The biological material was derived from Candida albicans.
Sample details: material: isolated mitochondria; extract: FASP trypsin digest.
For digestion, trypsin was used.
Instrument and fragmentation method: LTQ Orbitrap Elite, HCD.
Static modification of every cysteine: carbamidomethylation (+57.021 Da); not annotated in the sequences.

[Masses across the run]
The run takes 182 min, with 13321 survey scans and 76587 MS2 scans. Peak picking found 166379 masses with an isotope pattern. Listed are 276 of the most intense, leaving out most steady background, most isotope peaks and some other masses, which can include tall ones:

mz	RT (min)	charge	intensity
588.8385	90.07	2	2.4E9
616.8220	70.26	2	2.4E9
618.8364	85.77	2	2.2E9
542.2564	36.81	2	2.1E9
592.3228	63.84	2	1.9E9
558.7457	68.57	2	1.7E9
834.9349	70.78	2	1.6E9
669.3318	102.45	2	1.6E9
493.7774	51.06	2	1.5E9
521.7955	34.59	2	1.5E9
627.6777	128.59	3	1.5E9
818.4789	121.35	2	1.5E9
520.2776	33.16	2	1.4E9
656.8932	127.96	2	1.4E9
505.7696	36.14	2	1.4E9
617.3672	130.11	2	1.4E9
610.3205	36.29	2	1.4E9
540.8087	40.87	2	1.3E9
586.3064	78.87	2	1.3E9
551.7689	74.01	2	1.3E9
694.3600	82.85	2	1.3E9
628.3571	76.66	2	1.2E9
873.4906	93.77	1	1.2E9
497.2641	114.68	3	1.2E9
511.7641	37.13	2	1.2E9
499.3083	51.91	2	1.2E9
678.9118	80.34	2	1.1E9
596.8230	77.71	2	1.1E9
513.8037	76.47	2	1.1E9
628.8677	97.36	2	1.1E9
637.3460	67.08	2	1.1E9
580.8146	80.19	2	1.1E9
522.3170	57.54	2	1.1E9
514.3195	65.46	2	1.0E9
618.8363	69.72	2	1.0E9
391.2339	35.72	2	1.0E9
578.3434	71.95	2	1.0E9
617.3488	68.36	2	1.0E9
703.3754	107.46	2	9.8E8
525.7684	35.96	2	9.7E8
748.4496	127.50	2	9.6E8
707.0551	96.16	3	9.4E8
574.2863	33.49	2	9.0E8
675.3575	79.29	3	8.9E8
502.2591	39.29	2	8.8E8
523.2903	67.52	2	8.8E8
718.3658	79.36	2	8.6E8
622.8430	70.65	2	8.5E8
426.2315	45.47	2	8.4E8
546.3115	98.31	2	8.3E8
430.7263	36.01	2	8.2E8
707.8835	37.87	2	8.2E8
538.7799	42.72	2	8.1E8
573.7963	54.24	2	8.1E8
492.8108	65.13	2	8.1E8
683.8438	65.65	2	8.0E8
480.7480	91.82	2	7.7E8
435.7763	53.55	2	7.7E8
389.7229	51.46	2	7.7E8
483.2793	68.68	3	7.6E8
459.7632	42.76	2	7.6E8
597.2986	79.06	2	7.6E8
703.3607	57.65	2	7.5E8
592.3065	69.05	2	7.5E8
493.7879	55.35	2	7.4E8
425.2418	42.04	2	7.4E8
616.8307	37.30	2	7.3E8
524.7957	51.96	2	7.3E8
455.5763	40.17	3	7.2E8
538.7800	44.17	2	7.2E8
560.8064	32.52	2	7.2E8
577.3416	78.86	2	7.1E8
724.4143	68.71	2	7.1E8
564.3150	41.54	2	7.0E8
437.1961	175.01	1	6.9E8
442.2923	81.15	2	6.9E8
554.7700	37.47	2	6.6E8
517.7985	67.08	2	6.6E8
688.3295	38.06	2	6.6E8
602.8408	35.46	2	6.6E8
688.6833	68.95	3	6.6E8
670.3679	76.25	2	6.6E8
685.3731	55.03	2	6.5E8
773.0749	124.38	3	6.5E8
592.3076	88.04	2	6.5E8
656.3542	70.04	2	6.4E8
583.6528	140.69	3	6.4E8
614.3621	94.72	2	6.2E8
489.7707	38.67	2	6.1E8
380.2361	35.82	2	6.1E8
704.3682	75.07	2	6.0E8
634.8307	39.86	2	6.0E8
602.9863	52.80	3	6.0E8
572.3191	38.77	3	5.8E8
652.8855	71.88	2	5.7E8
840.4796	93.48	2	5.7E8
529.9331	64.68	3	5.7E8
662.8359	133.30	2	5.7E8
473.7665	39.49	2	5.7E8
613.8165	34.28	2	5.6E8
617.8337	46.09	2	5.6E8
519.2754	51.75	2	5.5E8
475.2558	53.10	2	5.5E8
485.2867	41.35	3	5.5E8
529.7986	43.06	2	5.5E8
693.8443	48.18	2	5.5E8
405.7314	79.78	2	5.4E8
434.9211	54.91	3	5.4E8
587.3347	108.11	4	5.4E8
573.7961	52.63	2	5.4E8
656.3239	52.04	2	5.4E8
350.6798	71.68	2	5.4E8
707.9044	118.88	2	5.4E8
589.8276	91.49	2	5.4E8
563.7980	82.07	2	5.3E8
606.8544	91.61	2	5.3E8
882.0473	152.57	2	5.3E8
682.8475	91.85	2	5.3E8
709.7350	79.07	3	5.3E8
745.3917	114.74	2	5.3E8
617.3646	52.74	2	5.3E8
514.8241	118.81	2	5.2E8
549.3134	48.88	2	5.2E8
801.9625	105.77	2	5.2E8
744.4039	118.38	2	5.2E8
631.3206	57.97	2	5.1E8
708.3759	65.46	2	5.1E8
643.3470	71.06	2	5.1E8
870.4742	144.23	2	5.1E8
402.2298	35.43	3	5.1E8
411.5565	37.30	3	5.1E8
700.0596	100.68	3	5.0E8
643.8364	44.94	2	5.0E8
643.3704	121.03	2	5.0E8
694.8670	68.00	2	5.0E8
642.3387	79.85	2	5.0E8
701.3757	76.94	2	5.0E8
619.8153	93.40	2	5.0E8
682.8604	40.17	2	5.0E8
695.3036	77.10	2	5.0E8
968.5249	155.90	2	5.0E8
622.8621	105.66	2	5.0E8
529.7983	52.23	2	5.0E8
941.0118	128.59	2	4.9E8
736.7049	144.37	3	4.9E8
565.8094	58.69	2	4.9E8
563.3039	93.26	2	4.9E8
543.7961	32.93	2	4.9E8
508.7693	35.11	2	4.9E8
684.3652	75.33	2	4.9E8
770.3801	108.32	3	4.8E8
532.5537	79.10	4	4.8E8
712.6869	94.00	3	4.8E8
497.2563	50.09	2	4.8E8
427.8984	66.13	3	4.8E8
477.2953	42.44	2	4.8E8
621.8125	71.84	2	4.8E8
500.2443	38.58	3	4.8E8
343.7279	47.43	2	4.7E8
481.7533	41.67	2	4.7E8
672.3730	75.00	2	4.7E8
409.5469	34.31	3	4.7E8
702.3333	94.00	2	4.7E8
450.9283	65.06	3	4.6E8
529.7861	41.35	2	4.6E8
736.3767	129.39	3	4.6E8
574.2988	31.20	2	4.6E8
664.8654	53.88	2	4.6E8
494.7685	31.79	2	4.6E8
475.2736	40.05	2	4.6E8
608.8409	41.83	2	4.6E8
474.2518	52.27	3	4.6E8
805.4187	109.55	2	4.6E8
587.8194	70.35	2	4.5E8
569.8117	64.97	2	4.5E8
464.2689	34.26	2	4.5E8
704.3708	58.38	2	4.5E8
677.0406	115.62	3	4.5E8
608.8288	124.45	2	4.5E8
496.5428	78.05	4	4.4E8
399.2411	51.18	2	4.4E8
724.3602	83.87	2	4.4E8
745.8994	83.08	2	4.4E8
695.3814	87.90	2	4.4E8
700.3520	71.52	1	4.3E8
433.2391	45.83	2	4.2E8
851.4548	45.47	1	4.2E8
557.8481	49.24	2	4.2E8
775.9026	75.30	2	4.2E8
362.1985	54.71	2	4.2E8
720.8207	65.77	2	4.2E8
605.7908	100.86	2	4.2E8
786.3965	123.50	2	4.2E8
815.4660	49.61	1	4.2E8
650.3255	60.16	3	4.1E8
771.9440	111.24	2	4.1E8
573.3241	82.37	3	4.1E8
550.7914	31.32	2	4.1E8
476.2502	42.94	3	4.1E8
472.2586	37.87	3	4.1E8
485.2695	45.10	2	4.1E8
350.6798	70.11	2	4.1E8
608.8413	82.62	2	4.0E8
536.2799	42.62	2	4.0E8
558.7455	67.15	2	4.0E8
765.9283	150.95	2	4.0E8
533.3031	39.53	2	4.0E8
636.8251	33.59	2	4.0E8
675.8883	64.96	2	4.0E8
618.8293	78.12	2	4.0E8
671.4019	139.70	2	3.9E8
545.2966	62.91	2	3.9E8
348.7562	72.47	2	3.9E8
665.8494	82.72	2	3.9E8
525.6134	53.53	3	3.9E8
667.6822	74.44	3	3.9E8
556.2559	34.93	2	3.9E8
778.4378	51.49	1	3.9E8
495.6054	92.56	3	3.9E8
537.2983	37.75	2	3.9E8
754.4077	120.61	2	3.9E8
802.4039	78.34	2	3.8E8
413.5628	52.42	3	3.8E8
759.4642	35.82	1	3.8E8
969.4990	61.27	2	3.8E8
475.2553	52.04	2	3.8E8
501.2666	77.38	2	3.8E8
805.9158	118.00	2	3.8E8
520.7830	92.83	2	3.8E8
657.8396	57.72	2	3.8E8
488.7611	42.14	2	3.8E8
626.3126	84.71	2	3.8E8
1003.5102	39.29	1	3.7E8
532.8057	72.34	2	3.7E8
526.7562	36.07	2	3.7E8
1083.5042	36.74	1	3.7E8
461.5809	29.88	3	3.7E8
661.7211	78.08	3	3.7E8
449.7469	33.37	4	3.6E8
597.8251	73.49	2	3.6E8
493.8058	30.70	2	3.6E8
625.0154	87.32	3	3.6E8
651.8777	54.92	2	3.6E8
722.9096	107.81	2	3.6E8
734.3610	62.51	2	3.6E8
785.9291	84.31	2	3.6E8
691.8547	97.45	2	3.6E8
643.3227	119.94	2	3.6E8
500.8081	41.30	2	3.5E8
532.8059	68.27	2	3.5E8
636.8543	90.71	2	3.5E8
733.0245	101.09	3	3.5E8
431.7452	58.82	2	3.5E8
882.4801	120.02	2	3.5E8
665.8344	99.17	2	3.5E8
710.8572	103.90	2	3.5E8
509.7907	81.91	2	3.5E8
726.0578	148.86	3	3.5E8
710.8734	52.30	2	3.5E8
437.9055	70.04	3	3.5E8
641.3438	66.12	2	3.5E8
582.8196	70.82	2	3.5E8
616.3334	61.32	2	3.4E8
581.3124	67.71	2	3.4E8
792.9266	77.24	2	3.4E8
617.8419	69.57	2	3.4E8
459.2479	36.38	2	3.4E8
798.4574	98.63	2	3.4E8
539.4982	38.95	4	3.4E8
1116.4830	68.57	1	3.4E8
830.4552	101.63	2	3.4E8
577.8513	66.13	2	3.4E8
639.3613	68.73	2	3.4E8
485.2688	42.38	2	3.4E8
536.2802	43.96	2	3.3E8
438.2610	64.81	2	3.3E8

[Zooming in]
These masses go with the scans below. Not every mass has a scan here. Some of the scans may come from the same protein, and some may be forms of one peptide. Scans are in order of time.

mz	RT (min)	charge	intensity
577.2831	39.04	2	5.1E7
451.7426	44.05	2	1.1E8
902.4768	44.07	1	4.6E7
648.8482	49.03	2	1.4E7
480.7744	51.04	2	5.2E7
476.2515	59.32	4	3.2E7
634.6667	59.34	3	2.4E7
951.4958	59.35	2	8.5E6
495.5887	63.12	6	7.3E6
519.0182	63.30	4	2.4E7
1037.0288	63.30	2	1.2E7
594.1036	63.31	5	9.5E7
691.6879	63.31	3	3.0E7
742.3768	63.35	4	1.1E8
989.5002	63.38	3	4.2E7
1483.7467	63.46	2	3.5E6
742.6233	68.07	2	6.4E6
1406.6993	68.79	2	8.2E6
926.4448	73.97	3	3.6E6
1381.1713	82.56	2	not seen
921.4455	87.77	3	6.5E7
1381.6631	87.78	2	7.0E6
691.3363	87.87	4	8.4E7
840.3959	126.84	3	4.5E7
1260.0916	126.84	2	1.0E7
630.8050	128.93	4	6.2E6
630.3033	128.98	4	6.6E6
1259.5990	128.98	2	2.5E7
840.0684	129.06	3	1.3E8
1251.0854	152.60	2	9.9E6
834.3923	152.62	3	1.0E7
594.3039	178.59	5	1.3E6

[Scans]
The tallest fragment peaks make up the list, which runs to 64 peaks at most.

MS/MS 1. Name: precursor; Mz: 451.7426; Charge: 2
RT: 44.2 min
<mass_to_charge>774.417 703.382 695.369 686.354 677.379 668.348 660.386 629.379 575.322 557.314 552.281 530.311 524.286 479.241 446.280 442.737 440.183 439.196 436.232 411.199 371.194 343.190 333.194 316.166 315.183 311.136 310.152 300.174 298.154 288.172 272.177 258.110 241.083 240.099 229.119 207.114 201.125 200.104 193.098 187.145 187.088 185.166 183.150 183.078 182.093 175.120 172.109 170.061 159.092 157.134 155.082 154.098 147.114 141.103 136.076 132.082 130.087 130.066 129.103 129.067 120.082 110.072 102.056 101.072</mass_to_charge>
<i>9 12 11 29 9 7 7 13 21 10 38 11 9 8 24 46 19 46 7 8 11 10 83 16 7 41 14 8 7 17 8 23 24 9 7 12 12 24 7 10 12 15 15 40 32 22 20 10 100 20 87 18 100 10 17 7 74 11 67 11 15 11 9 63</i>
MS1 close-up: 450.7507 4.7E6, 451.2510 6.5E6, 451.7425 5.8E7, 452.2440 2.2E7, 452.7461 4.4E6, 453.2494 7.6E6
Top candidate: QAQELWK (confident, 99%)
From: Peroxisomal catalase (CAT1, O13289)
Matched peaks: {"a1+": 101.07, "Imm-E": 102.06, "y1-H2O+": 129.10, "y1-NH3+": 130.09, "y1+": 147.11, "Imm-W": 159.09, "a2+": 172.11, "b2-H2O+": 182.09, "b2-NH3+": 183.08, "b2+": 200.10, "int. QE-H2O": 240.10, "int. QE": 258.11, "int. LW-CO": 272.18, "int. LW": 300.17, "b3-H2O+": 310.15, "b3-NH3+": 311.14, "y2-H2O+": 315.18, "y2-NH3+": 316.17, "y2+": 333.19, "y5-H2O++": 343.19, "int. QEL": 371.19, "b4-H2O+": 439.20, "b4-NH3+": 440.18, "precursor-H2O++": 442.74, "y3+": 446.28, "b5-H2O+": 552.28, "y4-H2O+": 557.31, "y4+": 575.32, "y5-NH3+": 686.35, "y5+": 703.38, "y6+": 774.42}

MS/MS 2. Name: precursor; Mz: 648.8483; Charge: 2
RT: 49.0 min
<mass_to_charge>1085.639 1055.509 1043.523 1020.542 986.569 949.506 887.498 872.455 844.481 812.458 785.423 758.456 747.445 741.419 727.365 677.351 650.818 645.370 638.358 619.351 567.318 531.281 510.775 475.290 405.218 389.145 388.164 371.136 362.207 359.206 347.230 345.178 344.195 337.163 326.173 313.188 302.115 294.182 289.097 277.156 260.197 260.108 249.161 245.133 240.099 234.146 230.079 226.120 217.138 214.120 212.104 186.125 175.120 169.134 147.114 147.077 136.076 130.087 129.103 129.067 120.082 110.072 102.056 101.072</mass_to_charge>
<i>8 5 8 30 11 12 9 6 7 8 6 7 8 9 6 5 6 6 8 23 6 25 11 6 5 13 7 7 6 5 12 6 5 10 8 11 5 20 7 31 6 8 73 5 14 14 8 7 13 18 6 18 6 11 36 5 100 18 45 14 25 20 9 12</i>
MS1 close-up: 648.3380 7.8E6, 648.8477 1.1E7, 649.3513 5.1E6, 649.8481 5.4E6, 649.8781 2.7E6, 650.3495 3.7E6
Top candidate: YLASDKPVEFK (confident, 99%)
From: Peroxisomal catalase (CAT1, O13289)
Matched peaks: {"Imm-E": 102.06, "Imm-F": 120.08, "y1-H2O+": 129.10, "y1-NH3+": 130.09, "Imm-Y": 136.08, "y1+": 147.11, "a2+": 249.16, "b2+": 277.16, "y2+": 294.18, "int. PVE": 326.17, "y3-H2O+": 405.22, "y9++": 510.78, "y10++": 567.32, "y5+": 619.35, "y6+": 747.45, "y8+": 949.51, "y9+": 1020.54}

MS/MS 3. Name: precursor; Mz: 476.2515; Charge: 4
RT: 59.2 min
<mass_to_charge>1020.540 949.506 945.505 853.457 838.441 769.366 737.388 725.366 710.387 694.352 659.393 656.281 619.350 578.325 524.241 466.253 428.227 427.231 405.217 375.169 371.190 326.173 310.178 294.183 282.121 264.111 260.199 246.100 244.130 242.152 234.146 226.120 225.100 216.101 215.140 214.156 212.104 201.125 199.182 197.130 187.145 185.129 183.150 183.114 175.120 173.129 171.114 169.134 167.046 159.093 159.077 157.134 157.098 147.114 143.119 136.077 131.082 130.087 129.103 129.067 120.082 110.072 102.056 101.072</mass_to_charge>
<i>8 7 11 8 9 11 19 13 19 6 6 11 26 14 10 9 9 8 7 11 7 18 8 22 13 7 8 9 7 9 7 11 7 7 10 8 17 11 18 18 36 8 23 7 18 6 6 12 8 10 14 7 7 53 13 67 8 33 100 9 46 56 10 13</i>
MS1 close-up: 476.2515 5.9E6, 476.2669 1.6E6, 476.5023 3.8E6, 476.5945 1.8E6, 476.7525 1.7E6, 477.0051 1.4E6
Against scan 2, this peptide measures about 605.29 Da heavier. Shared peaks include that scan's y1+, y2+, y5+, y8+ and y9+.
Top candidate: LGSHPNYLASDKPVEFK (probable, 90%)
From: Peroxisomal catalase (CAT1, O13289)
Matched peaks: {"Imm-E": 102.06, "Imm-H": 110.07, "Imm-F": 120.08, "y1-H2O+": 129.10, "y1-NH3+": 130.09, "Imm-Y": 136.08, "a2+": 143.12, "y1+": 147.11, "b2+": 171.11, "int. GSH-H2O": 264.11, "int. GSH": 282.12, "y2+": 294.18, "y5++": 310.18, "int. PVE": 326.17, "int. PNY": 375.17, "y3-H2O+": 405.22, "y8-H2O++": 466.25, "y5+": 619.35, "b7+": 769.37, "y8+": 949.51, "y9+": 1020.54}

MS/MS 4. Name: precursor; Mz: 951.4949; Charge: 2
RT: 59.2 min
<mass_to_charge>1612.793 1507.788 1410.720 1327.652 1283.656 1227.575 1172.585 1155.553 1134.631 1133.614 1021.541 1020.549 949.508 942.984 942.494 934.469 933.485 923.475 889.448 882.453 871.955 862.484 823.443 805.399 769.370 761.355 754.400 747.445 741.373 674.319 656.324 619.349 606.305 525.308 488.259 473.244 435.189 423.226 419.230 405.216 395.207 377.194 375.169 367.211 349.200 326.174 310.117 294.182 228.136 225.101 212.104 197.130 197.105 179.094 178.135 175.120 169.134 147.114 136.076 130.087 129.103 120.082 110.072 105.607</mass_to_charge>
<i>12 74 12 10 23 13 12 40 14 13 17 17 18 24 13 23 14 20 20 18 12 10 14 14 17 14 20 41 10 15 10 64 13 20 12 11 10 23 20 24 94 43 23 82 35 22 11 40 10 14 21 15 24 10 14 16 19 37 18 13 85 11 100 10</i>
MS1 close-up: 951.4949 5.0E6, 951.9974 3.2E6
Same neutral mass as scan 3, in a different charge state and at about the same time. Shared peaks include that scan's b7+, y1+, y2+, y5+, y8+ and y9+.
Top candidate: LGSHPNYLASDKPVEFK (confident, 99%)
From: Peroxisomal catalase (CAT1, O13289)
Matched peaks: {"Imm-H": 110.07, "Imm-F": 120.08, "y1-H2O+": 129.10, "y1-NH3+": 130.09, "Imm-Y": 136.08, "y1+": 147.11, "int. PV-CO": 169.13, "int. SH-CO": 197.11, "int. PV": 197.13, "int. PN": 212.10, "int. SH": 225.10, "y2+": 294.18, "int. PVE": 326.17, "a4+": 367.21, "int. PNY": 375.17, "b4-H2O+": 377.19, "b4+": 395.21, "y3-H2O+": 405.22, "y3+": 423.23, "int. PVEF": 473.24, "b6+": 606.31, "y5+": 619.35, "a7+": 741.37, "y6+": 747.45, "y13++": 754.40, "b7+": 769.37, "y7+": 862.48, "b8+": 882.45, "precursor-H2O++": 942.49, "precursor-NH3++": 942.98, "y8+": 949.51, "y9+": 1020.55, "y10+": 1133.61, "b11+": 1155.55, "b12+": 1283.66, "y12+": 1410.72, "y13+": 1507.79}

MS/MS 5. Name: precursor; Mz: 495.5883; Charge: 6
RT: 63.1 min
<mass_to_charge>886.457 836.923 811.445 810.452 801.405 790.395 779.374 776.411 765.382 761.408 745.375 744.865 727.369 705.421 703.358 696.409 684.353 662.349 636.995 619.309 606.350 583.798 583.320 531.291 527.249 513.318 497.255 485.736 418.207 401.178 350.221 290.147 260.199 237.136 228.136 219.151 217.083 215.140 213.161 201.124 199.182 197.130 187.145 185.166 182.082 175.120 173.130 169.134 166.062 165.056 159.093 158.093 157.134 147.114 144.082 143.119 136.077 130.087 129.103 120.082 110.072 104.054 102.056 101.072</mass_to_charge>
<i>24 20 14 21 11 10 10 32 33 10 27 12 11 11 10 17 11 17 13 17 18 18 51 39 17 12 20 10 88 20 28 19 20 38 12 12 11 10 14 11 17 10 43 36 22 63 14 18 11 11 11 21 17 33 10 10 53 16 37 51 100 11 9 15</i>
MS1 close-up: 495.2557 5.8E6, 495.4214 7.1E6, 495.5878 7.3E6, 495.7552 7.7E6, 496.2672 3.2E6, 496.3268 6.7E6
Top candidate: RYPNQQEHLAHNIAVHAAGADAAIQDR as its M+2 isotope (confident, 99%)
From: Peroxisomal catalase (CAT1, O13289)
Matched peaks: {"Imm-Q": 101.07, "Imm-E": 102.06, "Imm-H": 110.07, "Imm-Y": 136.08, "y1-NH3+": 158.09, "y1+": 175.12, "int. NI": 228.14, "int. VH": 237.14, "y2+": 290.15, "y3-NH3+": 401.18, "y3+": 418.21, "y10-NH3++": 485.74, "b8++": 527.25, "y4+": 531.29, "b10++": 619.31, "b16+++": 637.00, "b18+++": 684.35, "b19+++": 703.36, "y21+++": 727.37, "b12++": 744.87, "b21+++": 765.38, "b13++": 801.41, "b14++": 836.92, "b15++": 886.46}

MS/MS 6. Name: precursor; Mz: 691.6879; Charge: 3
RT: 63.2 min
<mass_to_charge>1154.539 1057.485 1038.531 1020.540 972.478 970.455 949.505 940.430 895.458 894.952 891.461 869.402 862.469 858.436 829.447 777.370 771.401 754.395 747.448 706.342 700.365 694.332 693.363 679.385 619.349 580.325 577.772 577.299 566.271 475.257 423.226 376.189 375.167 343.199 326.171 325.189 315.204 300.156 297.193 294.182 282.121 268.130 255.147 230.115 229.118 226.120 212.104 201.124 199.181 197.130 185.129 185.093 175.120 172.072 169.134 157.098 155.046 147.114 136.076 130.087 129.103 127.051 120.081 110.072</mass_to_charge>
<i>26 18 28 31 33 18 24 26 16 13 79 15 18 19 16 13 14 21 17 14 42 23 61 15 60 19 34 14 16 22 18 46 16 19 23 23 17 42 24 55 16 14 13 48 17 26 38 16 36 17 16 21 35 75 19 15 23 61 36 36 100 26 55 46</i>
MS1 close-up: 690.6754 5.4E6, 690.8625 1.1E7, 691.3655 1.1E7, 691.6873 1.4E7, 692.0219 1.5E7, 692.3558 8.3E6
Against scan 3, this peptide measures about 171.06 Da heavier. The peaks in common include scan 3's y1+, y2+, y5+, y8+ and y9+. Moved by the same mass: scan 3's b7+ to 940.43 (b9+ here).
Top candidate: GNLGSHPNYLASDKPVEFK (confident, 99%)
From: Peroxisomal catalase (CAT1, O13289)
Matched peaks: {"Imm-H": 110.07, "Imm-F": 120.08, "y1-H2O+": 129.10, "y1-NH3+": 130.09, "Imm-Y": 136.08, "y1+": 147.11, "b2-NH3+": 155.05, "b2+": 172.07, "b3-NH3+": 268.13, "int. GSH": 282.12, "y2+": 294.18, "int. PVE": 326.17, "int. PNY": 375.17, "int. VEF": 376.19, "y3+": 423.23, "y8++": 475.26, "b6+": 566.27, "y5+": 619.35, "y6+": 747.45, "y13++": 754.40, "b8+": 777.37, "y7+": 862.47, "y16++": 894.95, "y16++ 13C": 895.46, "b9+": 940.43, "y8+": 949.51, "y9+": 1020.54}

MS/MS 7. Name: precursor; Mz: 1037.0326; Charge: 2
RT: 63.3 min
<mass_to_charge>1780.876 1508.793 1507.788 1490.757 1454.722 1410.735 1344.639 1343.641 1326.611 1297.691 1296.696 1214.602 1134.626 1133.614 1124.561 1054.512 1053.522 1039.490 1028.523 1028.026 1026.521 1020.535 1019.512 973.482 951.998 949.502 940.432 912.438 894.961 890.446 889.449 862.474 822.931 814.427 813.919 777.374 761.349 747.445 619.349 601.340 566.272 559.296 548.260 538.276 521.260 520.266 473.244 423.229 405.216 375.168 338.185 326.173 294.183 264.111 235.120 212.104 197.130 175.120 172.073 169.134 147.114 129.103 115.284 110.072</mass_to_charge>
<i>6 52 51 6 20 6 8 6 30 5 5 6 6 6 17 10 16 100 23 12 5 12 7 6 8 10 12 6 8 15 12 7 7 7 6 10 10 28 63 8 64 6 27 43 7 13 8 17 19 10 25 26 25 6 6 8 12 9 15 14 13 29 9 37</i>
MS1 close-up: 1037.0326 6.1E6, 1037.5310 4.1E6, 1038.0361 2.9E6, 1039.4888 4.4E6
The same neutral mass as scan 6, at another charge and at about the same time. Recurring here: that scan's y2+, y3+, y5+, y6+, y7+, y8+, y9+ and y16++.
Top candidate: GNLGSHPNYLASDKPVEFK (confident, 99%)
From: Peroxisomal catalase (CAT1, O13289)
Matched peaks: {"Imm-H": 110.07, "y1-H2O+": 129.10, "y1+": 147.11, "int. PV-CO": 169.13, "b2+": 172.07, "int. PV": 197.13, "int. PN": 212.10, "int. HP": 235.12, "y2+": 294.18, "int. PVE": 326.17, "int. PNY": 375.17, "y3-H2O+": 405.22, "y3+": 423.23, "int. PVEF": 473.24, "a6+": 538.28, "b6-H2O+": 548.26, "b6+": 566.27, "y5-H2O+": 601.34, "y5+": 619.35, "y6+": 747.45, "b8+": 777.37, "y14-H2O++": 813.92, "y14-NH3++": 814.43, "y14++": 822.93, "y7+": 862.47, "b17++": 890.45, "y16++": 894.96, "a9+": 912.44, "b9+": 940.43, "y8+": 949.50, "y9+": 1020.54, "precursor-H2O++": 1028.03, "precursor-NH3++": 1028.52, "b10+": 1053.52, "b11+": 1124.56, "y10+": 1133.61, "y10+ 13C": 1134.63, "y11+": 1296.70, "y11+ 13C": 1297.69, "b13+": 1326.61, "y12+": 1410.74, "b14+": 1454.72, "y13-NH3+": 1490.76, "y13+": 1507.79, "y13+ 13C": 1508.79}

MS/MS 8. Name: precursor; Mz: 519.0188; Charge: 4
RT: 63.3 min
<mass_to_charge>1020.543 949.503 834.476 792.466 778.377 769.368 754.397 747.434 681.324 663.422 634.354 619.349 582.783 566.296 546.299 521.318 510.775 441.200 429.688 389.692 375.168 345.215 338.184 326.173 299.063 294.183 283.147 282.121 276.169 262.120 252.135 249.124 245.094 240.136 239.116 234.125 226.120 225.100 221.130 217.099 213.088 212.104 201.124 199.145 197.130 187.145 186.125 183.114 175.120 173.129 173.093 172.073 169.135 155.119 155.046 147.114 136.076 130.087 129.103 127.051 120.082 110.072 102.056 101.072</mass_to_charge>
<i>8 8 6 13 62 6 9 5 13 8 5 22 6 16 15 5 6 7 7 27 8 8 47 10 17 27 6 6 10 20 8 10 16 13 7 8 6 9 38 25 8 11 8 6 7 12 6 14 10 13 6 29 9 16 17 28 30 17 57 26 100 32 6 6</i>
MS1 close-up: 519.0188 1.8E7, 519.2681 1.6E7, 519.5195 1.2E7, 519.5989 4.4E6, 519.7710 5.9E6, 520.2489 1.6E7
Same neutral mass as scan 6, in a different charge state and at about the same time. Shared peaks include scan 6's b2+, y1+, y2+, y5+, y8+, y9+ and y13++.
Top candidate: GNLGSHPNYLASDKPVEFK (probable, 90%)
From: Peroxisomal catalase (CAT1, O13289)
Matched peaks: {"Imm-E": 102.06, "Imm-H": 110.07, "Imm-F": 120.08, "y1-H2O+": 129.10, "y1-NH3+": 130.09, "Imm-Y": 136.08, "y1+": 147.11, "b2-NH3+": 155.05, "b2+": 172.07, "int. GSH": 282.12, "y2+": 294.18, "int. PVE": 326.17, "int. PNY": 375.17, "y9++": 510.78, "y5+": 619.35, "y13++": 754.40, "y8+": 949.50, "y9+": 1020.54}

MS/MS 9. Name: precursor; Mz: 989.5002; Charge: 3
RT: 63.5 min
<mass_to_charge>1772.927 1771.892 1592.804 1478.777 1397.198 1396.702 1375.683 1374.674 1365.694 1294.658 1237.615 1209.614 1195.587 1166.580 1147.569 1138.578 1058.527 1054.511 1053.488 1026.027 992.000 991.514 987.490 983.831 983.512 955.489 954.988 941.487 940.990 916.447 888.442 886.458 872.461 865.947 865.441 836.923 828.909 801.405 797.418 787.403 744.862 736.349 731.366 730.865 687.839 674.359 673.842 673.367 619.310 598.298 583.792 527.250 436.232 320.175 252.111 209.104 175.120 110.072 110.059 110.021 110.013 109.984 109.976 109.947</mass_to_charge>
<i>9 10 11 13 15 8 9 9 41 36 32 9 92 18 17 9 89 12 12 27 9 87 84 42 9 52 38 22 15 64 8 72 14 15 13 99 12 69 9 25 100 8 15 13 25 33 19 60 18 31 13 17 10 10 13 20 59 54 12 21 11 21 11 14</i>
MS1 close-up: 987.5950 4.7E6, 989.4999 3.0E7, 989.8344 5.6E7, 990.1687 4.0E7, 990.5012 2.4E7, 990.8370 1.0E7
Top candidate: RYPNQQEHLAHNIAVHAAGADAAIQDR (confident, 99%)
From: Peroxisomal catalase (CAT1, O13289)
Matched peaks: {"Imm-H": 110.07, "y1+": 175.12, "int. AH": 209.10, "int. HN": 252.11, "b2+": 320.18, "int. LAHN": 436.23, "b8++": 527.25, "b9++": 583.79, "y12++": 598.30, "b10++": 619.31, "y6+": 673.37, "b11++": 687.84, "b12-NH3++": 736.35, "b12++": 744.86, "b13++": 801.41, "b14++": 836.92, "y17++": 865.44, "y17++ 13C": 865.95, "b15++": 886.46, "y9+": 916.45, "b16++": 954.99, "b16++ 13C": 955.49, "precursor-NH3+++": 983.83, "y10+": 987.49, "b18++": 1026.03, "b8+": 1053.49, "y11+": 1058.53, "a9+": 1138.58, "b21++": 1147.57, "b9+": 1166.58, "y12+": 1195.59, "a10+": 1209.61, "b10+": 1237.62, "y13+": 1294.66, "y14+": 1365.69, "b11+": 1374.67, "b11+ 13C": 1375.68, "b26++": 1396.70, "b26++ 13C": 1397.20, "y15+": 1478.78}

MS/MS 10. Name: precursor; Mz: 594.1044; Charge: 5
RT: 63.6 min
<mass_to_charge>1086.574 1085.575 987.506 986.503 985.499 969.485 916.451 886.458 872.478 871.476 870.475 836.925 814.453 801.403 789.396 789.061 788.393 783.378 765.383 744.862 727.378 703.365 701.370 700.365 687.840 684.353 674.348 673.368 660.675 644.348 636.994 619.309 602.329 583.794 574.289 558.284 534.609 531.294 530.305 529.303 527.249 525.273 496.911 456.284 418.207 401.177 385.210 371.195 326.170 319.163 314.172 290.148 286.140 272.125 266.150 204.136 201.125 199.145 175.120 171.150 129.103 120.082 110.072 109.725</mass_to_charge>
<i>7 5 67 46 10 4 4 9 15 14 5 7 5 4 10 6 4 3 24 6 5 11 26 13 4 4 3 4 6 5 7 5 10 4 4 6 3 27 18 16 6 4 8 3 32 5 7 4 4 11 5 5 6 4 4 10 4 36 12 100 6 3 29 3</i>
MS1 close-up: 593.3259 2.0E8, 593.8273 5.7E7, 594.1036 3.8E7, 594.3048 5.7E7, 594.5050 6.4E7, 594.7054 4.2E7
Same neutral mass as scan 9, in a different charge state and at about the same time. The peaks in common include that scan's b11++, b12++, b13++, b14++, b15++, y1+, y6+ and y9+.
Top candidate: RYPNQQEHLAHNIAVHAAGADAAIQDR (confident, 99%)
From: Peroxisomal catalase (CAT1, O13289)
Matched peaks: {"Imm-H": 110.07, "y1+": 175.12, "y4++": 266.15, "y2+": 290.15, "int. DAAI": 371.20, "y3-NH3+": 401.18, "y3+": 418.21, "b12+++": 496.91, "b8++": 527.25, "y4+": 531.29, "b13+++": 534.61, "b14+++": 558.28, "b9++": 583.79, "y5+": 602.33, "b10++": 619.31, "b16+++": 636.99, "b17+++": 660.68, "y6+": 673.37, "y14-H2O++": 674.35, "b18+++": 684.35, "b11++": 687.84, "b19+++": 703.37, "y21+++": 727.38, "b12++": 744.86, "b21+++": 765.38, "y7+": 788.39, "b22+++": 789.06, "b22+++ 13C": 789.40, "b13++": 801.40, "b14++": 836.93, "b15++": 886.46, "y9+": 916.45, "y10-H2O+": 969.49}

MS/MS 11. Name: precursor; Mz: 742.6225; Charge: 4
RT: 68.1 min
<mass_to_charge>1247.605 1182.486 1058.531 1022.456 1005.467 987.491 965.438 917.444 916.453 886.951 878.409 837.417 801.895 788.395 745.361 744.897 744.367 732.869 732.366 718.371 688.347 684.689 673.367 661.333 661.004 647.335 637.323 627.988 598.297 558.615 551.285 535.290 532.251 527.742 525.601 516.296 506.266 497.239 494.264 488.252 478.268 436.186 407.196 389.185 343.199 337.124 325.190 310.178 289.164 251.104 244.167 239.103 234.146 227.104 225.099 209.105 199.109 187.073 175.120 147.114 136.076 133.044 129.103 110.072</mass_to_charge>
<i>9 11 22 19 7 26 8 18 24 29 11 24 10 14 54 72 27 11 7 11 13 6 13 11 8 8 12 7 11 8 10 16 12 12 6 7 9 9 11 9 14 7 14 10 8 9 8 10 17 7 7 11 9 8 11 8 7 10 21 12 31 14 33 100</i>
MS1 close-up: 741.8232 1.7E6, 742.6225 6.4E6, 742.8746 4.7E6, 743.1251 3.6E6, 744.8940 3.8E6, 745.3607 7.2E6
Against scan 10, this peptide measures about 0.98 Da heavier. Recurring here: that scan's y1+, y6+, y7+ and y9+. Shifted by that mass, divided by the ion's charge: scan 10's b8++ to 527.74, b12++ to 745.36, b12+++ to 497.24, b13++ to 801.90, b14++ to 837.42.
Top candidate: RYPN(deam)QQEHLAHNIAVHAAGADAAIQDR (likely, 80%)
From: Peroxisomal catalase (CAT1, O13289), if the peptide is right
Matched peaks: {"Imm-H": 110.07, "Imm-Y": 136.08, "y1+": 175.12, "int. AD": 187.07, "int. AH": 209.11, "b12+++": 497.24, "b8++": 527.74, "b4+": 532.25, "b14+++": 558.62, "y12++": 598.30, "b16+++": 637.32, "b17+++": 661.00, "b17+++ 13C": 661.33, "y6+": 673.37, "b12++": 745.36, "y7+": 788.40, "b13++": 801.90, "b14++": 837.42, "b15++": 886.95, "y9+": 916.45, "y10+": 987.49, "y11+": 1058.53}

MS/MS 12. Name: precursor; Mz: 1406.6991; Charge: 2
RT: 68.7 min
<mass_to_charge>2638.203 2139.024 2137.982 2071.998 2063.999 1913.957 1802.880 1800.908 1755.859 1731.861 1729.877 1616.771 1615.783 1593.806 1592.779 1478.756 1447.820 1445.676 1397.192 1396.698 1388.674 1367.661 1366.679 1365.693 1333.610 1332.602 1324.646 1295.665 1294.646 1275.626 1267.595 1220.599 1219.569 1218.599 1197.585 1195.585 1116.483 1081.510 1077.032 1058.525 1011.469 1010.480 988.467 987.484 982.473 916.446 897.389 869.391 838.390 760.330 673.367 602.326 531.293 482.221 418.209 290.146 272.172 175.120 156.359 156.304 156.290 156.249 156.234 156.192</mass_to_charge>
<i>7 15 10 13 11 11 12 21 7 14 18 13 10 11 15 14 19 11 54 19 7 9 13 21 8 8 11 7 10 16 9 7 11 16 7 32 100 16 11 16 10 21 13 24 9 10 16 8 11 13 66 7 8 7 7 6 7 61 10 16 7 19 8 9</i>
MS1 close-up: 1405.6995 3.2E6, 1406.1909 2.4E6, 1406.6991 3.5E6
Top candidate: YPNQQEHLAHNIAVHAAGADAAIQDR as its M+2 isotope (confident, 99%)
From: Peroxisomal catalase (CAT1, O13289)
Matched peaks: {"y1+": 175.12, "y2+": 290.15, "y3+": 418.21, "y4+": 531.29, "y5+": 602.33, "y6+": 673.37, "b6+": 760.33, "a7+": 869.39, "b7+": 897.39, "y9+": 916.45, "a8+": 982.47, "y10+": 987.48, "b8+": 1010.48, "y11+": 1058.53, "b9+": 1081.51, "y12+": 1195.59, "y23++": 1218.60, "y24++": 1275.63, "y13+": 1294.65, "b11+": 1332.60, "b11+ 13C": 1333.61, "y14+": 1365.69, "precursor-H2O++": 1396.70, "precursor-NH3++": 1397.19, "b12+": 1445.68, "y15+": 1478.76, "b14+": 1615.78, "y17+": 1729.88, "y18+": 1800.91, "y19+": 1913.96, "b20+": 2137.98}

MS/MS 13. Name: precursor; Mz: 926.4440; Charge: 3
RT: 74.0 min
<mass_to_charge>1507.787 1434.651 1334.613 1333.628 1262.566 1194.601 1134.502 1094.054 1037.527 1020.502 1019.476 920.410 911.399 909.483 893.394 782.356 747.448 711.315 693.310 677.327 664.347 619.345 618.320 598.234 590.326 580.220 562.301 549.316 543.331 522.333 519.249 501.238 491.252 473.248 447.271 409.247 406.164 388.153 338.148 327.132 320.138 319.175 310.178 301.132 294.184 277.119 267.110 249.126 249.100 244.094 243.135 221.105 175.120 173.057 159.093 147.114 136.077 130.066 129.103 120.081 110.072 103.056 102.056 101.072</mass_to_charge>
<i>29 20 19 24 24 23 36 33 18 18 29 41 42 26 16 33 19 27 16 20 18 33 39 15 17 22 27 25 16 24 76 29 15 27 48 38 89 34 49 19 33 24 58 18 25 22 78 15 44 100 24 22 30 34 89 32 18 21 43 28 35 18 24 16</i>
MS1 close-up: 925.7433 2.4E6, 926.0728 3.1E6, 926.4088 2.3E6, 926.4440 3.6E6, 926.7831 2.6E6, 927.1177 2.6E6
Compared with scan 7, this peptide measures about 704.26 Da heavier. The peaks in common include that scan's y1+, y2+, y5+, y6+ and y13+.
Top candidate: DGAM(ox)TVNGNLGSHPNYLASDKPVEFK (probable, 90%)
From: Peroxisomal catalase (CAT1, O13289)
Matched peaks: {"Imm-E": 102.06, "Imm-H": 110.07, "Imm-F": 120.08, "y1-H2O+": 129.10, "Imm-Y": 136.08, "y1+": 147.11, "b2+": 173.06, "b3+": 244.09, "y2+": 294.18, "y5++": 310.18, "b4-CH4SO+": 327.13, "y5+": 619.35, "y6+": 747.45, "y20++": 1094.05, "y13+": 1507.79}

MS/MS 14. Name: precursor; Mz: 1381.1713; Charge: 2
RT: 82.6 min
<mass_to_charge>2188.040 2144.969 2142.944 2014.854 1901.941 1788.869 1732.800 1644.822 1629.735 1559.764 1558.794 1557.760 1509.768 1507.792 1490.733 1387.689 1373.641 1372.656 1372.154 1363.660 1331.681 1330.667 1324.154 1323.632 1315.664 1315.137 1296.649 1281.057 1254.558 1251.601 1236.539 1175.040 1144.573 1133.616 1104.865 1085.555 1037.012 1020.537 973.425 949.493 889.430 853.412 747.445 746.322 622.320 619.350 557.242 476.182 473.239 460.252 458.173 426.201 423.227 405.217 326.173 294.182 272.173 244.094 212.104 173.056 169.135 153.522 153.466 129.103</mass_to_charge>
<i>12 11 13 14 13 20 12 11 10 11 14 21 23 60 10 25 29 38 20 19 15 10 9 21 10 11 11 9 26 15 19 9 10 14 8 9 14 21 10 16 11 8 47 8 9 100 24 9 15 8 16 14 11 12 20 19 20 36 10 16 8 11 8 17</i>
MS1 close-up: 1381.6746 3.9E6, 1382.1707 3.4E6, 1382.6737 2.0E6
Against scan 13, the neutral mass is about 15.98 Da lighter. The peaks in common include that scan's b2+, b3+, y2+, y5+, y6+ and y13+.
Top candidate: DGAMTVNGNLGSHPNYLASDKPVEFK (confident, 99%)
From: Peroxisomal catalase (CAT1, O13289)
Matched peaks: {"y1-H2O+": 129.10, "b2+": 173.06, "int. PN": 212.10, "b3+": 244.09, "y2+": 294.18, "int. PVE": 326.17, "y3-H2O+": 405.22, "y3+": 423.23, "b5-H2O+": 458.17, "int. PVEF": 473.24, "b5+": 476.18, "b6-H2O+": 557.24, "y5+": 619.35, "b8+": 746.32, "y6+": 747.45, "y8+": 949.49, "b10+": 973.43, "y9+": 1020.54, "y19++": 1037.01, "y10+": 1133.62, "b13-H2O+": 1236.54, "b13+": 1254.56, "y25-NH3++": 1315.14, "y25++": 1323.63, "precursor-H2O++": 1372.15, "precursor-NH3++": 1372.66, "y13-NH3+": 1490.73, "y13+": 1507.79, "y14+": 1644.82, "y16+": 1788.87, "y17+": 1901.94, "b20+": 2014.85}

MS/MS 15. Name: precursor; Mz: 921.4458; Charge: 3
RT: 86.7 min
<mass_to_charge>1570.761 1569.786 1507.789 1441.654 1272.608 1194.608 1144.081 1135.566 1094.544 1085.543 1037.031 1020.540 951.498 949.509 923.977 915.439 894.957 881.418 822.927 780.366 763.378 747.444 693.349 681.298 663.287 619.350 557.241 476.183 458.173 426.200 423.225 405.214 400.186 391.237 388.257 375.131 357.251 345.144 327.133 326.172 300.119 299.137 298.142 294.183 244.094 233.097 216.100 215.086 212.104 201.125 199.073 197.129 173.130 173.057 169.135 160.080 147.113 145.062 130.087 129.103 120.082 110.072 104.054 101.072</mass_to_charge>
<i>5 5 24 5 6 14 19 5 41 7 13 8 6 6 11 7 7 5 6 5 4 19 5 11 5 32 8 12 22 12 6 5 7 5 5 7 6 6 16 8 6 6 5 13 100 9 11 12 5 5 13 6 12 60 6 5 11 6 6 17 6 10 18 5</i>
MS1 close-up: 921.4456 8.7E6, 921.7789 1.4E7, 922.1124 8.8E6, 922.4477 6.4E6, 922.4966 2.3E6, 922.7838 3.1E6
Relative to scan 14, this peptide measures about 0.99 Da heavier. The peaks in common include that scan's y2+, y3+, y5+, y6+, y8+, y9+, y13+ and y19++.
Top candidate: DGAMTVN(deam)GNLGSHPNYLASDKPVEFK (confident, 98%)
From: Peroxisomal catalase (CAT1, O13289)
Matched peaks: {"Imm-M": 104.05, "Imm-H": 110.07, "Imm-F": 120.08, "y1-H2O+": 129.10, "y1-NH3+": 130.09, "a2+": 145.06, "y1+": 147.11, "int. PV-CO": 169.14, "b2+": 173.06, "int. TV-CO": 173.13, "int. PV": 197.13, "int. TV": 201.13, "int. PN": 212.10, "int. MT-H2O": 215.09, "a3+": 216.10, "int. MT": 233.10, "b3+": 244.09, "y2+": 294.18, "int. PVE": 326.17, "b4+": 375.13, "int. N(deam)GNL": 400.19, "y3-H2O+": 405.21, "y3+": 423.23, "b5-H2O+": 458.17, "b5+": 476.18, "b6-H2O+": 557.24, "y5+": 619.35, "y6+": 747.44, "y14++": 822.93, "y16++": 894.96, "precursor-H2O+++": 915.44, "y8+": 949.51, "y17++": 951.50, "y9+": 1020.54, "y19++": 1037.03, "y20-H2O++": 1085.54, "y20++": 1094.54, "y21-NH3++": 1135.57, "y21++": 1144.08, "y22++": 1194.61, "y13+": 1507.79}

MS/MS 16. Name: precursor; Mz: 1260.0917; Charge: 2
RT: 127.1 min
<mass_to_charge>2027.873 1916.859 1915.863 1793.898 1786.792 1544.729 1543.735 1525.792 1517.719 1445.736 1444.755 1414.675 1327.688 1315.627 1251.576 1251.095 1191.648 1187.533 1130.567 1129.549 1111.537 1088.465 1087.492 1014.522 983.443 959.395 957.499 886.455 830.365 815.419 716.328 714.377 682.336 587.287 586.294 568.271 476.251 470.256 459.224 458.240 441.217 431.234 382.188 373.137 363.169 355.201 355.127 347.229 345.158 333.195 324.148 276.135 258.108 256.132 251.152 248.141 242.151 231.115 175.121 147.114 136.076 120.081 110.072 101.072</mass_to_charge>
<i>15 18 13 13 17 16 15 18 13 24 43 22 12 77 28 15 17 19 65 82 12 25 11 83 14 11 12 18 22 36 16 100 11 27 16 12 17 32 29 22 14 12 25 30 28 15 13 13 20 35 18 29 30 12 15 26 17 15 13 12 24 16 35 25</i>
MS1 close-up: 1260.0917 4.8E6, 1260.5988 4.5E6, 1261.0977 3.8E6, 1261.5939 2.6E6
Top candidate: QFSLQEDQEVWN(deam)GAATPFHWK (confident, 99%)
From: Peroxisomal catalase (CAT1, O13289)
Matched peaks: {"a1+": 101.07, "Imm-H": 110.07, "Imm-F": 120.08, "y1+": 147.11, "int. LQ": 242.15, "a2+": 248.14, "int. QE": 258.11, "b2+": 276.14, "int. HW": 324.15, "y2+": 333.20, "b3-H2O+": 345.16, "int. QED-H2O": 355.13, "b3+": 363.17, "int. QED": 373.14, "int. PFH": 382.19, "b4-H2O+": 458.24, "b4-NH3+": 459.22, "y3+": 470.26, "b4+": 476.25, "int. PFHW": 568.27, "b5-H2O+": 586.29, "b5-NH3+": 587.29, "y5+": 714.38, "b6-NH3+": 716.33, "y6+": 815.42, "b7-H2O+": 830.37, "y7+": 886.46, "y8+": 957.50, "y9+": 1014.52, "b9-NH3+": 1088.47, "y10-H2O+": 1111.54, "y10+": 1129.55, "b10-NH3+": 1187.53, "precursor-H2O++": 1251.10, "precursor-NH3++": 1251.58, "y11+": 1315.63, "y12+": 1414.68, "y13+": 1543.74, "y13+ 13C": 1544.73, "y16+": 1915.86, "y16+ 13C": 1916.86}

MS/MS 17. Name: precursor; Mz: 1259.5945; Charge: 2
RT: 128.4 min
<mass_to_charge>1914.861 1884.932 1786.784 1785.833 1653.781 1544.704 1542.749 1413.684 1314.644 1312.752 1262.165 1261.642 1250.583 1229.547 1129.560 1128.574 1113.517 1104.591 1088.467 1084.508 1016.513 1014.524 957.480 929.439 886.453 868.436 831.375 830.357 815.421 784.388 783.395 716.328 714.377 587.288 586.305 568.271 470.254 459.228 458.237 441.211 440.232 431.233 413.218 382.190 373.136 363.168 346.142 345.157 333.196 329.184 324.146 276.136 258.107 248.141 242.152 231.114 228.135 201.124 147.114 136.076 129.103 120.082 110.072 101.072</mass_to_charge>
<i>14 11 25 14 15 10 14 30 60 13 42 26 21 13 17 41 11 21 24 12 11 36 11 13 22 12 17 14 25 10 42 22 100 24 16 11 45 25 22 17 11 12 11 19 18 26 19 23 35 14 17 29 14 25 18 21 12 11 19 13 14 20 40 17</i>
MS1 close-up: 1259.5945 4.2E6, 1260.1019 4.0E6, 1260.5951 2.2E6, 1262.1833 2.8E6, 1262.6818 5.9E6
Relative to scan 16, this peptide measures about 0.99 Da lighter. The peaks in common include that scan's y1+, y2+, y3+, y5+, y6+, y7+, y8+ and y9+. Moved by the same mass: scan 16's y10+ to 1128.57, y11+ to 1314.64, y12+ to 1413.68, y13+ to 1542.75, y16+ to 1914.86.
Top candidate: QFSLQEDQEVWNGAATPFHWK (confident, 99%)
From: Peroxisomal catalase (CAT1, O13289)
Matched peaks: {"a1+": 101.07, "Imm-H": 110.07, "Imm-F": 120.08, "y1-H2O+": 129.10, "y1+": 147.11, "int. SL": 201.12, "int. LQ": 242.15, "a2+": 248.14, "b2+": 276.14, "int. HW": 324.15, "int. SLQ": 329.18, "y2+": 333.20, "b3-H2O+": 345.16, "b3-NH3+": 346.14, "b3+": 363.17, "int. QED": 373.14, "int. PFH": 382.19, "b4-H2O+": 458.24, "b4-NH3+": 459.23, "y3+": 470.25, "int. PFHW": 568.27, "b5-H2O+": 586.31, "b5-NH3+": 587.29, "y5+": 714.38, "b6-NH3+": 716.33, "y6+": 815.42, "b7-H2O+": 830.36, "y7-H2O+": 868.44, "y7+": 886.45, "y8+": 957.48, "y9+": 1014.52, "b19-H2O++": 1084.51, "b9-NH3+": 1088.47, "y19-NH3++": 1113.52, "y10+": 1128.57, "precursor-H2O++": 1250.58, "y11+": 1314.64, "y12+": 1413.68, "y13+": 1542.75, "y14-NH3+": 1653.78, "y15+": 1785.83, "b16-H2O+": 1786.78, "y16+": 1914.86}

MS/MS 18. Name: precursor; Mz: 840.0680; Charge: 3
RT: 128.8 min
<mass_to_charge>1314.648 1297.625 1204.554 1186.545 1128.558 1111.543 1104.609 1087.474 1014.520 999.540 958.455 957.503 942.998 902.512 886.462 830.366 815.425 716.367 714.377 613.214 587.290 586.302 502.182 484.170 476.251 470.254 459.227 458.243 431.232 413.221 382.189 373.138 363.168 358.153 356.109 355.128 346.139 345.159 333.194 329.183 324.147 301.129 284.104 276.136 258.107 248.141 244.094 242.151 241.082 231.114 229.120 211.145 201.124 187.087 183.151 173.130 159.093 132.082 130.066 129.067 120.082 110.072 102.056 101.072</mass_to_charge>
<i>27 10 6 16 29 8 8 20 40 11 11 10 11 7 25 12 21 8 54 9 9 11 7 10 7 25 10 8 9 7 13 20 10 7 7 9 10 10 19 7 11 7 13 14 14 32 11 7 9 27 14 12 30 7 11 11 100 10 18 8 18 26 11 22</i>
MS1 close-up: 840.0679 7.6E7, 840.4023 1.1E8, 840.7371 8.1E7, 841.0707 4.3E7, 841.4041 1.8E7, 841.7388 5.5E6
Same neutral mass as scan 17, in a different charge state and at about the same time. The peaks in common include that scan's y2+, y3+, y5+, y6+, y7+, y9+, y10+ and y11+.
Top candidate: QFSLQEDQEVWNGAATPFHWK (confident, 99%)
From: Peroxisomal catalase (CAT1, O13289)
Matched peaks: {"a1+": 101.07, "Imm-E": 102.06, "Imm-H": 110.07, "Imm-F": 120.08, "int. GA": 129.07, "Imm-W": 159.09, "int. SL-CO": 173.13, "int. SL": 201.12, "int. EV": 229.12, "int. LQ": 242.15, "int. DQ": 244.09, "a2+": 248.14, "b2+": 276.14, "int. WN": 301.13, "int. HW": 324.15, "int. SLQ": 329.18, "y2+": 333.19, "b3-H2O+": 345.16, "b3-NH3+": 346.14, "int. QED-H2O": 355.13, "int. WNG": 358.15, "b3+": 363.17, "int. QED": 373.14, "int. PFH": 382.19, "b4-H2O+": 458.24, "b4-NH3+": 459.23, "y3+": 470.25, "b4+": 476.25, "int. EDQE": 502.18, "b5-H2O+": 586.30, "b5-NH3+": 587.29, "y5+": 714.38, "y6+": 815.43, "b7-H2O+": 830.37, "y7+": 886.46, "y8+": 957.50, "y9+": 1014.52, "b9-H2O+": 1087.47, "y10-NH3+": 1111.54, "y10+": 1128.56, "b20++": 1186.55, "b10+": 1204.55, "y11-NH3+": 1297.63, "y11+": 1314.65}

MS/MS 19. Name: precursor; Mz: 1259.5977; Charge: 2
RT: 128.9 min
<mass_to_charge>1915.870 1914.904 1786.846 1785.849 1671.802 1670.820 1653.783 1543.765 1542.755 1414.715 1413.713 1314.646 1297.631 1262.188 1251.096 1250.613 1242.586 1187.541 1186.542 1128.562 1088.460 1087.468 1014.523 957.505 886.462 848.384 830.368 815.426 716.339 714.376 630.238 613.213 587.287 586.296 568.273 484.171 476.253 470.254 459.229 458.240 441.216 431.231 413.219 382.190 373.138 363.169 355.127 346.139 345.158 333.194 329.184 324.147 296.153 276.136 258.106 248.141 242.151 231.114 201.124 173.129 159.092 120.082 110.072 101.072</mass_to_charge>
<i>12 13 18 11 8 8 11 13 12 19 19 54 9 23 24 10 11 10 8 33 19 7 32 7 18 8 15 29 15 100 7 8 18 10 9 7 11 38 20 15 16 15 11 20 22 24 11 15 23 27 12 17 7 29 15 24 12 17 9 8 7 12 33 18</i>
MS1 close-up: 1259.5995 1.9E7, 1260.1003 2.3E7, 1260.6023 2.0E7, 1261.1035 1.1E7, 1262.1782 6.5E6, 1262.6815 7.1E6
The same neutral mass as scan 18, in a different charge state and at about the same time. The peaks in common include that scan's y3+, y5+, y6+, y7+, y8+, y9+, y10+ and y11+.
Top candidate: QFSLQEDQEVWNGAATPFHWK (confident, 99%)
From: Peroxisomal catalase (CAT1, O13289)
Matched peaks: {"a1+": 101.07, "Imm-H": 110.07, "Imm-F": 120.08, "Imm-W": 159.09, "int. SL-CO": 173.13, "int. SL": 201.12, "int. LQ": 242.15, "a2+": 248.14, "b2+": 276.14, "int. HW-CO": 296.15, "int. HW": 324.15, "int. SLQ": 329.18, "y2+": 333.19, "b3-H2O+": 345.16, "b3-NH3+": 346.14, "int. QED-H2O": 355.13, "b3+": 363.17, "int. QED": 373.14, "int. PFH": 382.19, "b4-H2O+": 458.24, "b4-NH3+": 459.23, "y3+": 470.25, "b4+": 476.25, "int. PFHW": 568.27, "b5-NH3+": 587.29, "y5+": 714.38, "y6+": 815.43, "b7-H2O+": 830.37, "b7+": 848.38, "y7+": 886.46, "y8+": 957.51, "y9+": 1014.52, "b9-H2O+": 1087.47, "b9-NH3+": 1088.46, "y10+": 1128.56, "b20++": 1186.54, "precursor-NH3++": 1251.10, "y11-NH3+": 1297.63, "y11+": 1314.65, "y12+": 1413.71, "y12+ 13C": 1414.72, "y13+": 1542.76, "y13+ 13C": 1543.77, "y14-NH3+": 1653.78, "y14+": 1670.82, "y15+": 1785.85, "y15+ 13C": 1786.85, "y16+": 1914.90}

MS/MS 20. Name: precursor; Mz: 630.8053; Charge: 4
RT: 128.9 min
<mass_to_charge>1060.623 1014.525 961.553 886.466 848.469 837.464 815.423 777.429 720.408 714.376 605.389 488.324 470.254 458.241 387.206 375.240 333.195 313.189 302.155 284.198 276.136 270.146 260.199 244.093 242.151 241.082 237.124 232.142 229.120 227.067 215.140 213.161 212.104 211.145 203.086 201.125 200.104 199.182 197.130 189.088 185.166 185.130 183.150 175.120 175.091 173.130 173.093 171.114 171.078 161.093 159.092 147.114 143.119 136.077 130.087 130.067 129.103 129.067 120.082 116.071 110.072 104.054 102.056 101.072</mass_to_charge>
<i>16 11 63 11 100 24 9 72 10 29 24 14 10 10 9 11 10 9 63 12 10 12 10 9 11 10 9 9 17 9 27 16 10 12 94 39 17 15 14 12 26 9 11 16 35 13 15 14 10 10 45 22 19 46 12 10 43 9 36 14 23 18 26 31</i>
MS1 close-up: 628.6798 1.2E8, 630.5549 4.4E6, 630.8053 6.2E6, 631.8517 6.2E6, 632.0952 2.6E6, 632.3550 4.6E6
Top candidate: QFSLQEDQEVWNGAATPFHWK as its M+2 isotope (probable, 85%)
From: Peroxisomal catalase (CAT1, O13289)
Matched peaks: {"a1+": 101.07, "Imm-E": 102.06, "Imm-H": 110.07, "Imm-F": 120.08, "y1-H2O+": 129.10, "y1-NH3+": 130.09, "y1+": 147.11, "Imm-W": 159.09, "b2+": 276.14, "y2+": 333.20, "b4-H2O+": 458.24, "y3+": 470.25, "y5+": 714.38, "y6+": 815.42, "y7+": 886.47, "y9+": 1014.53}

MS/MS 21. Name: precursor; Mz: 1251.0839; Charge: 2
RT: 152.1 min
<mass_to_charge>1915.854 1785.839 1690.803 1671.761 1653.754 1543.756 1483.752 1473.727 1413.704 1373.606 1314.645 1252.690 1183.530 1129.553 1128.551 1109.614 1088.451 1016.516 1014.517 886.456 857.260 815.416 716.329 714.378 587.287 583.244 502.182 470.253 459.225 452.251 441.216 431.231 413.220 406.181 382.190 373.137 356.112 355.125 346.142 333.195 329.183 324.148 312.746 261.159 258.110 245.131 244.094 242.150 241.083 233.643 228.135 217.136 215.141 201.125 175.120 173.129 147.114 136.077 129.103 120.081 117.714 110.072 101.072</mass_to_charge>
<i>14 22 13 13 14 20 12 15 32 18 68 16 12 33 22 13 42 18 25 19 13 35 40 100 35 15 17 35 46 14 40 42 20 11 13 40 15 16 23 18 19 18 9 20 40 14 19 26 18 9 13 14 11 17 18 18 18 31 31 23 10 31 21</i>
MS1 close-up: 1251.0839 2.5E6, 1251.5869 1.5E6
Compared with scan 17, this peptide measures about 17.02 Da lighter. The peaks in common include scan 17's y5+, y6+, y7+, y9+, y10+, y11+, y12+ and y15+. Shifted by that mass: scan 17's b3+ to 346.14.
Top candidate: (pyro)-QFSLQEDQEVWNGAATPFHWK (confident, 99%)
From: Peroxisomal catalase (CAT1, O13289)
Matched peaks: {"Imm-Q": 101.07, "Imm-H": 110.07, "Imm-F": 120.08, "y1-H2O+": 129.10, "y1+": 147.11, "int. SL-CO": 173.13, "int. SL": 201.13, "int. PF-CO": 217.14, "int. LQ": 242.15, "int. DQ": 244.09, "int. PF": 245.13, "int. QE": 258.11, "int. HW": 324.15, "int. SLQ": 329.18, "y2+": 333.20, "b3+": 346.14, "int. QED-H2O": 355.13, "int. QED": 373.14, "int. PFH": 382.19, "a4+": 431.23, "b4-H2O+": 441.22, "b4+": 459.23, "y3+": 470.25, "int. EDQE": 502.18, "b5+": 587.29, "y5+": 714.38, "b6+": 716.33, "y6+": 815.42, "y7+": 886.46, "y9+": 1014.52, "b9+": 1088.45, "y10+": 1128.55, "y11+": 1314.65, "b11+": 1373.61, "y12+": 1413.70, "y14-NH3+": 1653.75, "y15+": 1785.84}

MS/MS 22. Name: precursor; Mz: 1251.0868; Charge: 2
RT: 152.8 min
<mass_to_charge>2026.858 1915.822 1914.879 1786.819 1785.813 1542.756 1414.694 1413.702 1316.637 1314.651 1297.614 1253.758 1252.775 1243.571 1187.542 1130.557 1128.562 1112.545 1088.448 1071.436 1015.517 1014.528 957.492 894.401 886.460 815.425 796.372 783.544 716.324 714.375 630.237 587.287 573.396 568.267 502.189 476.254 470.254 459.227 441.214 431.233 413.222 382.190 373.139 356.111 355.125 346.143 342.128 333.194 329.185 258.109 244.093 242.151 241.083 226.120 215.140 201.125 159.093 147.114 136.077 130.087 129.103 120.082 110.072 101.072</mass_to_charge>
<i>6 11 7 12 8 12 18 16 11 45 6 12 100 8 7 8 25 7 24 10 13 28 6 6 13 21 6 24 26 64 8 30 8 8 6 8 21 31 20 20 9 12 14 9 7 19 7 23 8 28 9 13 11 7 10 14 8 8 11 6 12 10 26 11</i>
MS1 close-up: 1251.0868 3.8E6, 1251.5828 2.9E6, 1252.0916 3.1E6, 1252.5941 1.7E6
Same precursor as scan 21. Recurring here: that scan's y5+, y6+, y7+, y9+, y10+, y11+, y12+ and y15+.
Top candidate: (pyro)-QFSLQEDQEVWNGAATPFHWK (confident, 99%)
From: Peroxisomal catalase (CAT1, O13289)
Matched peaks: {"Imm-Q": 101.07, "Imm-H": 110.07, "Imm-F": 120.08, "y1-H2O+": 129.10, "y1-NH3+": 130.09, "y1+": 147.11, "Imm-W": 159.09, "int. SL": 201.13, "int. LQ": 242.15, "int. DQ": 244.09, "int. QE": 258.11, "int. SLQ": 329.19, "y2+": 333.19, "b3+": 346.14, "int. QED-H2O": 355.13, "int. QED": 373.14, "int. PFH": 382.19, "a4+": 431.23, "b4-H2O+": 441.21, "b4+": 459.23, "y3+": 470.25, "int. FSLQ": 476.25, "int. PFHW": 568.27, "b5+": 587.29, "y5+": 714.38, "b6+": 716.32, "y6+": 815.43, "y7+": 886.46, "y8+": 957.49, "y9+": 1014.53, "b9-NH3+": 1071.44, "b9+": 1088.45, "y10+": 1128.56, "b10+": 1187.54, "y11-NH3+": 1297.61, "y11+": 1314.65, "y12+": 1413.70, "y12+ 13C": 1414.69, "y13+": 1542.76, "y15+": 1785.81, "y15+ 13C": 1786.82, "y16+": 1914.88}

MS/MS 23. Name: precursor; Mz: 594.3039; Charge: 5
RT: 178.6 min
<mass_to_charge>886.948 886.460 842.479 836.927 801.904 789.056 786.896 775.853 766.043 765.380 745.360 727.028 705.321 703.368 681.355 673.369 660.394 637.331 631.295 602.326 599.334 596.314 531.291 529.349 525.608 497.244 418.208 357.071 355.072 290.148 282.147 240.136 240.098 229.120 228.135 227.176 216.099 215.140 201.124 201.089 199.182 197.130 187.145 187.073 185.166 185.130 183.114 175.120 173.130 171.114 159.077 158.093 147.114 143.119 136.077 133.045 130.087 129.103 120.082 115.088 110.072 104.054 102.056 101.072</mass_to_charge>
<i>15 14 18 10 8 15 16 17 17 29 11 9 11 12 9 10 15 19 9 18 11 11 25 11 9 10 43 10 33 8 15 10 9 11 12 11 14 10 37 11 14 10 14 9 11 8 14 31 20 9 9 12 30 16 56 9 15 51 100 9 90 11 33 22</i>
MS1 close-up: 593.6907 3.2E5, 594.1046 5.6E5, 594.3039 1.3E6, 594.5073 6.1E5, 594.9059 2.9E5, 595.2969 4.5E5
Top candidate: RYPNQQEHLAHNIAVHAAGADAAIQDR as its M+1 isotope (likely, 75%); alternatively RYPNQQEHLAHN(deam)IAVHAAGADAAIQDR (unlikely, 5%); alternatively RYPN(deam)QQEHLAHNIAVHAAGADAAIQDR (unlikely, 5%)
Either deamidation, or the instrument picked a heavier isotope.
From: Peroxisomal catalase (CAT1, O13289)
Matched peaks (first sequence): {"Imm-Q": 101.07, "Imm-E": 102.06, "Imm-H": 110.07, "Imm-Y": 136.08, "y1-NH3+": 158.09, "y1+": 175.12, "y2+": 290.15, "y3+": 418.21, "y4+": 531.29, "y5+": 602.33, "y6+": 673.37, "b19+++": 703.37, "b20+++": 727.03, "b21+++": 765.38, "b22+++": 789.06, "b14++": 836.93, "b15++": 886.46}

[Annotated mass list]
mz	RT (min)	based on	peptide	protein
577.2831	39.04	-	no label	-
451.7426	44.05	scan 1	QAQELWK	CAT1
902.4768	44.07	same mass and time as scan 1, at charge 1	QAQELWK	CAT1
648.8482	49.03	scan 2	YLASDKPVEFK	CAT1
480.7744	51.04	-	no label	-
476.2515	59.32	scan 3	LGSHPNYLASDKPVEFK	CAT1
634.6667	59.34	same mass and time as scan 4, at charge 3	LGSHPNYLASDKPVEFK	CAT1
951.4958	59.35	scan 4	LGSHPNYLASDKPVEFK	CAT1
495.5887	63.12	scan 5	RYPNQQEHLAHNIAVHAAGADAAIQDR as its M+2 isotope	CAT1
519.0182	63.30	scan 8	GNLGSHPNYLASDKPVEFK	CAT1
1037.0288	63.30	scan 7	GNLGSHPNYLASDKPVEFK	CAT1
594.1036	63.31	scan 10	RYPNQQEHLAHNIAVHAAGADAAIQDR	CAT1
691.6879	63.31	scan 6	GNLGSHPNYLASDKPVEFK	CAT1
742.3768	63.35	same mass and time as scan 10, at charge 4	RYPNQQEHLAHNIAVHAAGADAAIQDR	CAT1
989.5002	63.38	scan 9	RYPNQQEHLAHNIAVHAAGADAAIQDR	CAT1
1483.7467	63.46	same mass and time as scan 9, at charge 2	RYPNQQEHLAHNIAVHAAGADAAIQDR	CAT1
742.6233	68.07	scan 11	RYPN(deam)QQEHLAHNIAVHAAGADAAIQDR (uncertain)	CAT1, if the peptide is right
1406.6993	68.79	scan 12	YPNQQEHLAHNIAVHAAGADAAIQDR as its M+2 isotope	CAT1
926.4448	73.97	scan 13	DGAM(ox)TVNGNLGSHPNYLASDKPVEFK	CAT1
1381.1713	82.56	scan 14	DGAMTVNGNLGSHPNYLASDKPVEFK	CAT1
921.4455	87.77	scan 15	DGAMTVN(deam)GNLGSHPNYLASDKPVEFK	CAT1
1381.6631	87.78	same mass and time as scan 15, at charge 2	DGAMTVN(deam)GNLGSHPNYLASDKPVEFK	CAT1
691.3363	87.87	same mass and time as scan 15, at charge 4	DGAMTVN(deam)GNLGSHPNYLASDKPVEFK	CAT1
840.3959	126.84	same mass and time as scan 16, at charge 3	QFSLQEDQEVWN(deam)GAATPFHWK	CAT1
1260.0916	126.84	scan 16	QFSLQEDQEVWN(deam)GAATPFHWK	CAT1
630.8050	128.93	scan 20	QFSLQEDQEVWNGAATPFHWK as its M+2 isotope	CAT1
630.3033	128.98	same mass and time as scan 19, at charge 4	QFSLQEDQEVWNGAATPFHWK	CAT1
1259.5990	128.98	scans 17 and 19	QFSLQEDQEVWNGAATPFHWK	CAT1
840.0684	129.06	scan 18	QFSLQEDQEVWNGAATPFHWK	CAT1
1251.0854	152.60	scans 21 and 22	(pyro)-QFSLQEDQEVWNGAATPFHWK	CAT1
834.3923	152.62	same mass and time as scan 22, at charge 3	(pyro)-QFSLQEDQEVWNGAATPFHWK	CAT1
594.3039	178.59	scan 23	RYPNQQEHLAHNIAVHAAGADAAIQDR as its M+1 isotope (uncertain)	CAT1

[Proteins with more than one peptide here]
- Scans 1, 2, 3, 4, 5, 6, 7, 8, 9, 10, 12, 13, 14, 15, 16, 17, 18, 19, 20, 21, 22 and 23: 8 peptides of Peroxisomal catalase (CAT1, O13289). These scans cover residues 368-414, 422-428 and 432-458 of its 485 residues. Scan 11 may belong here too.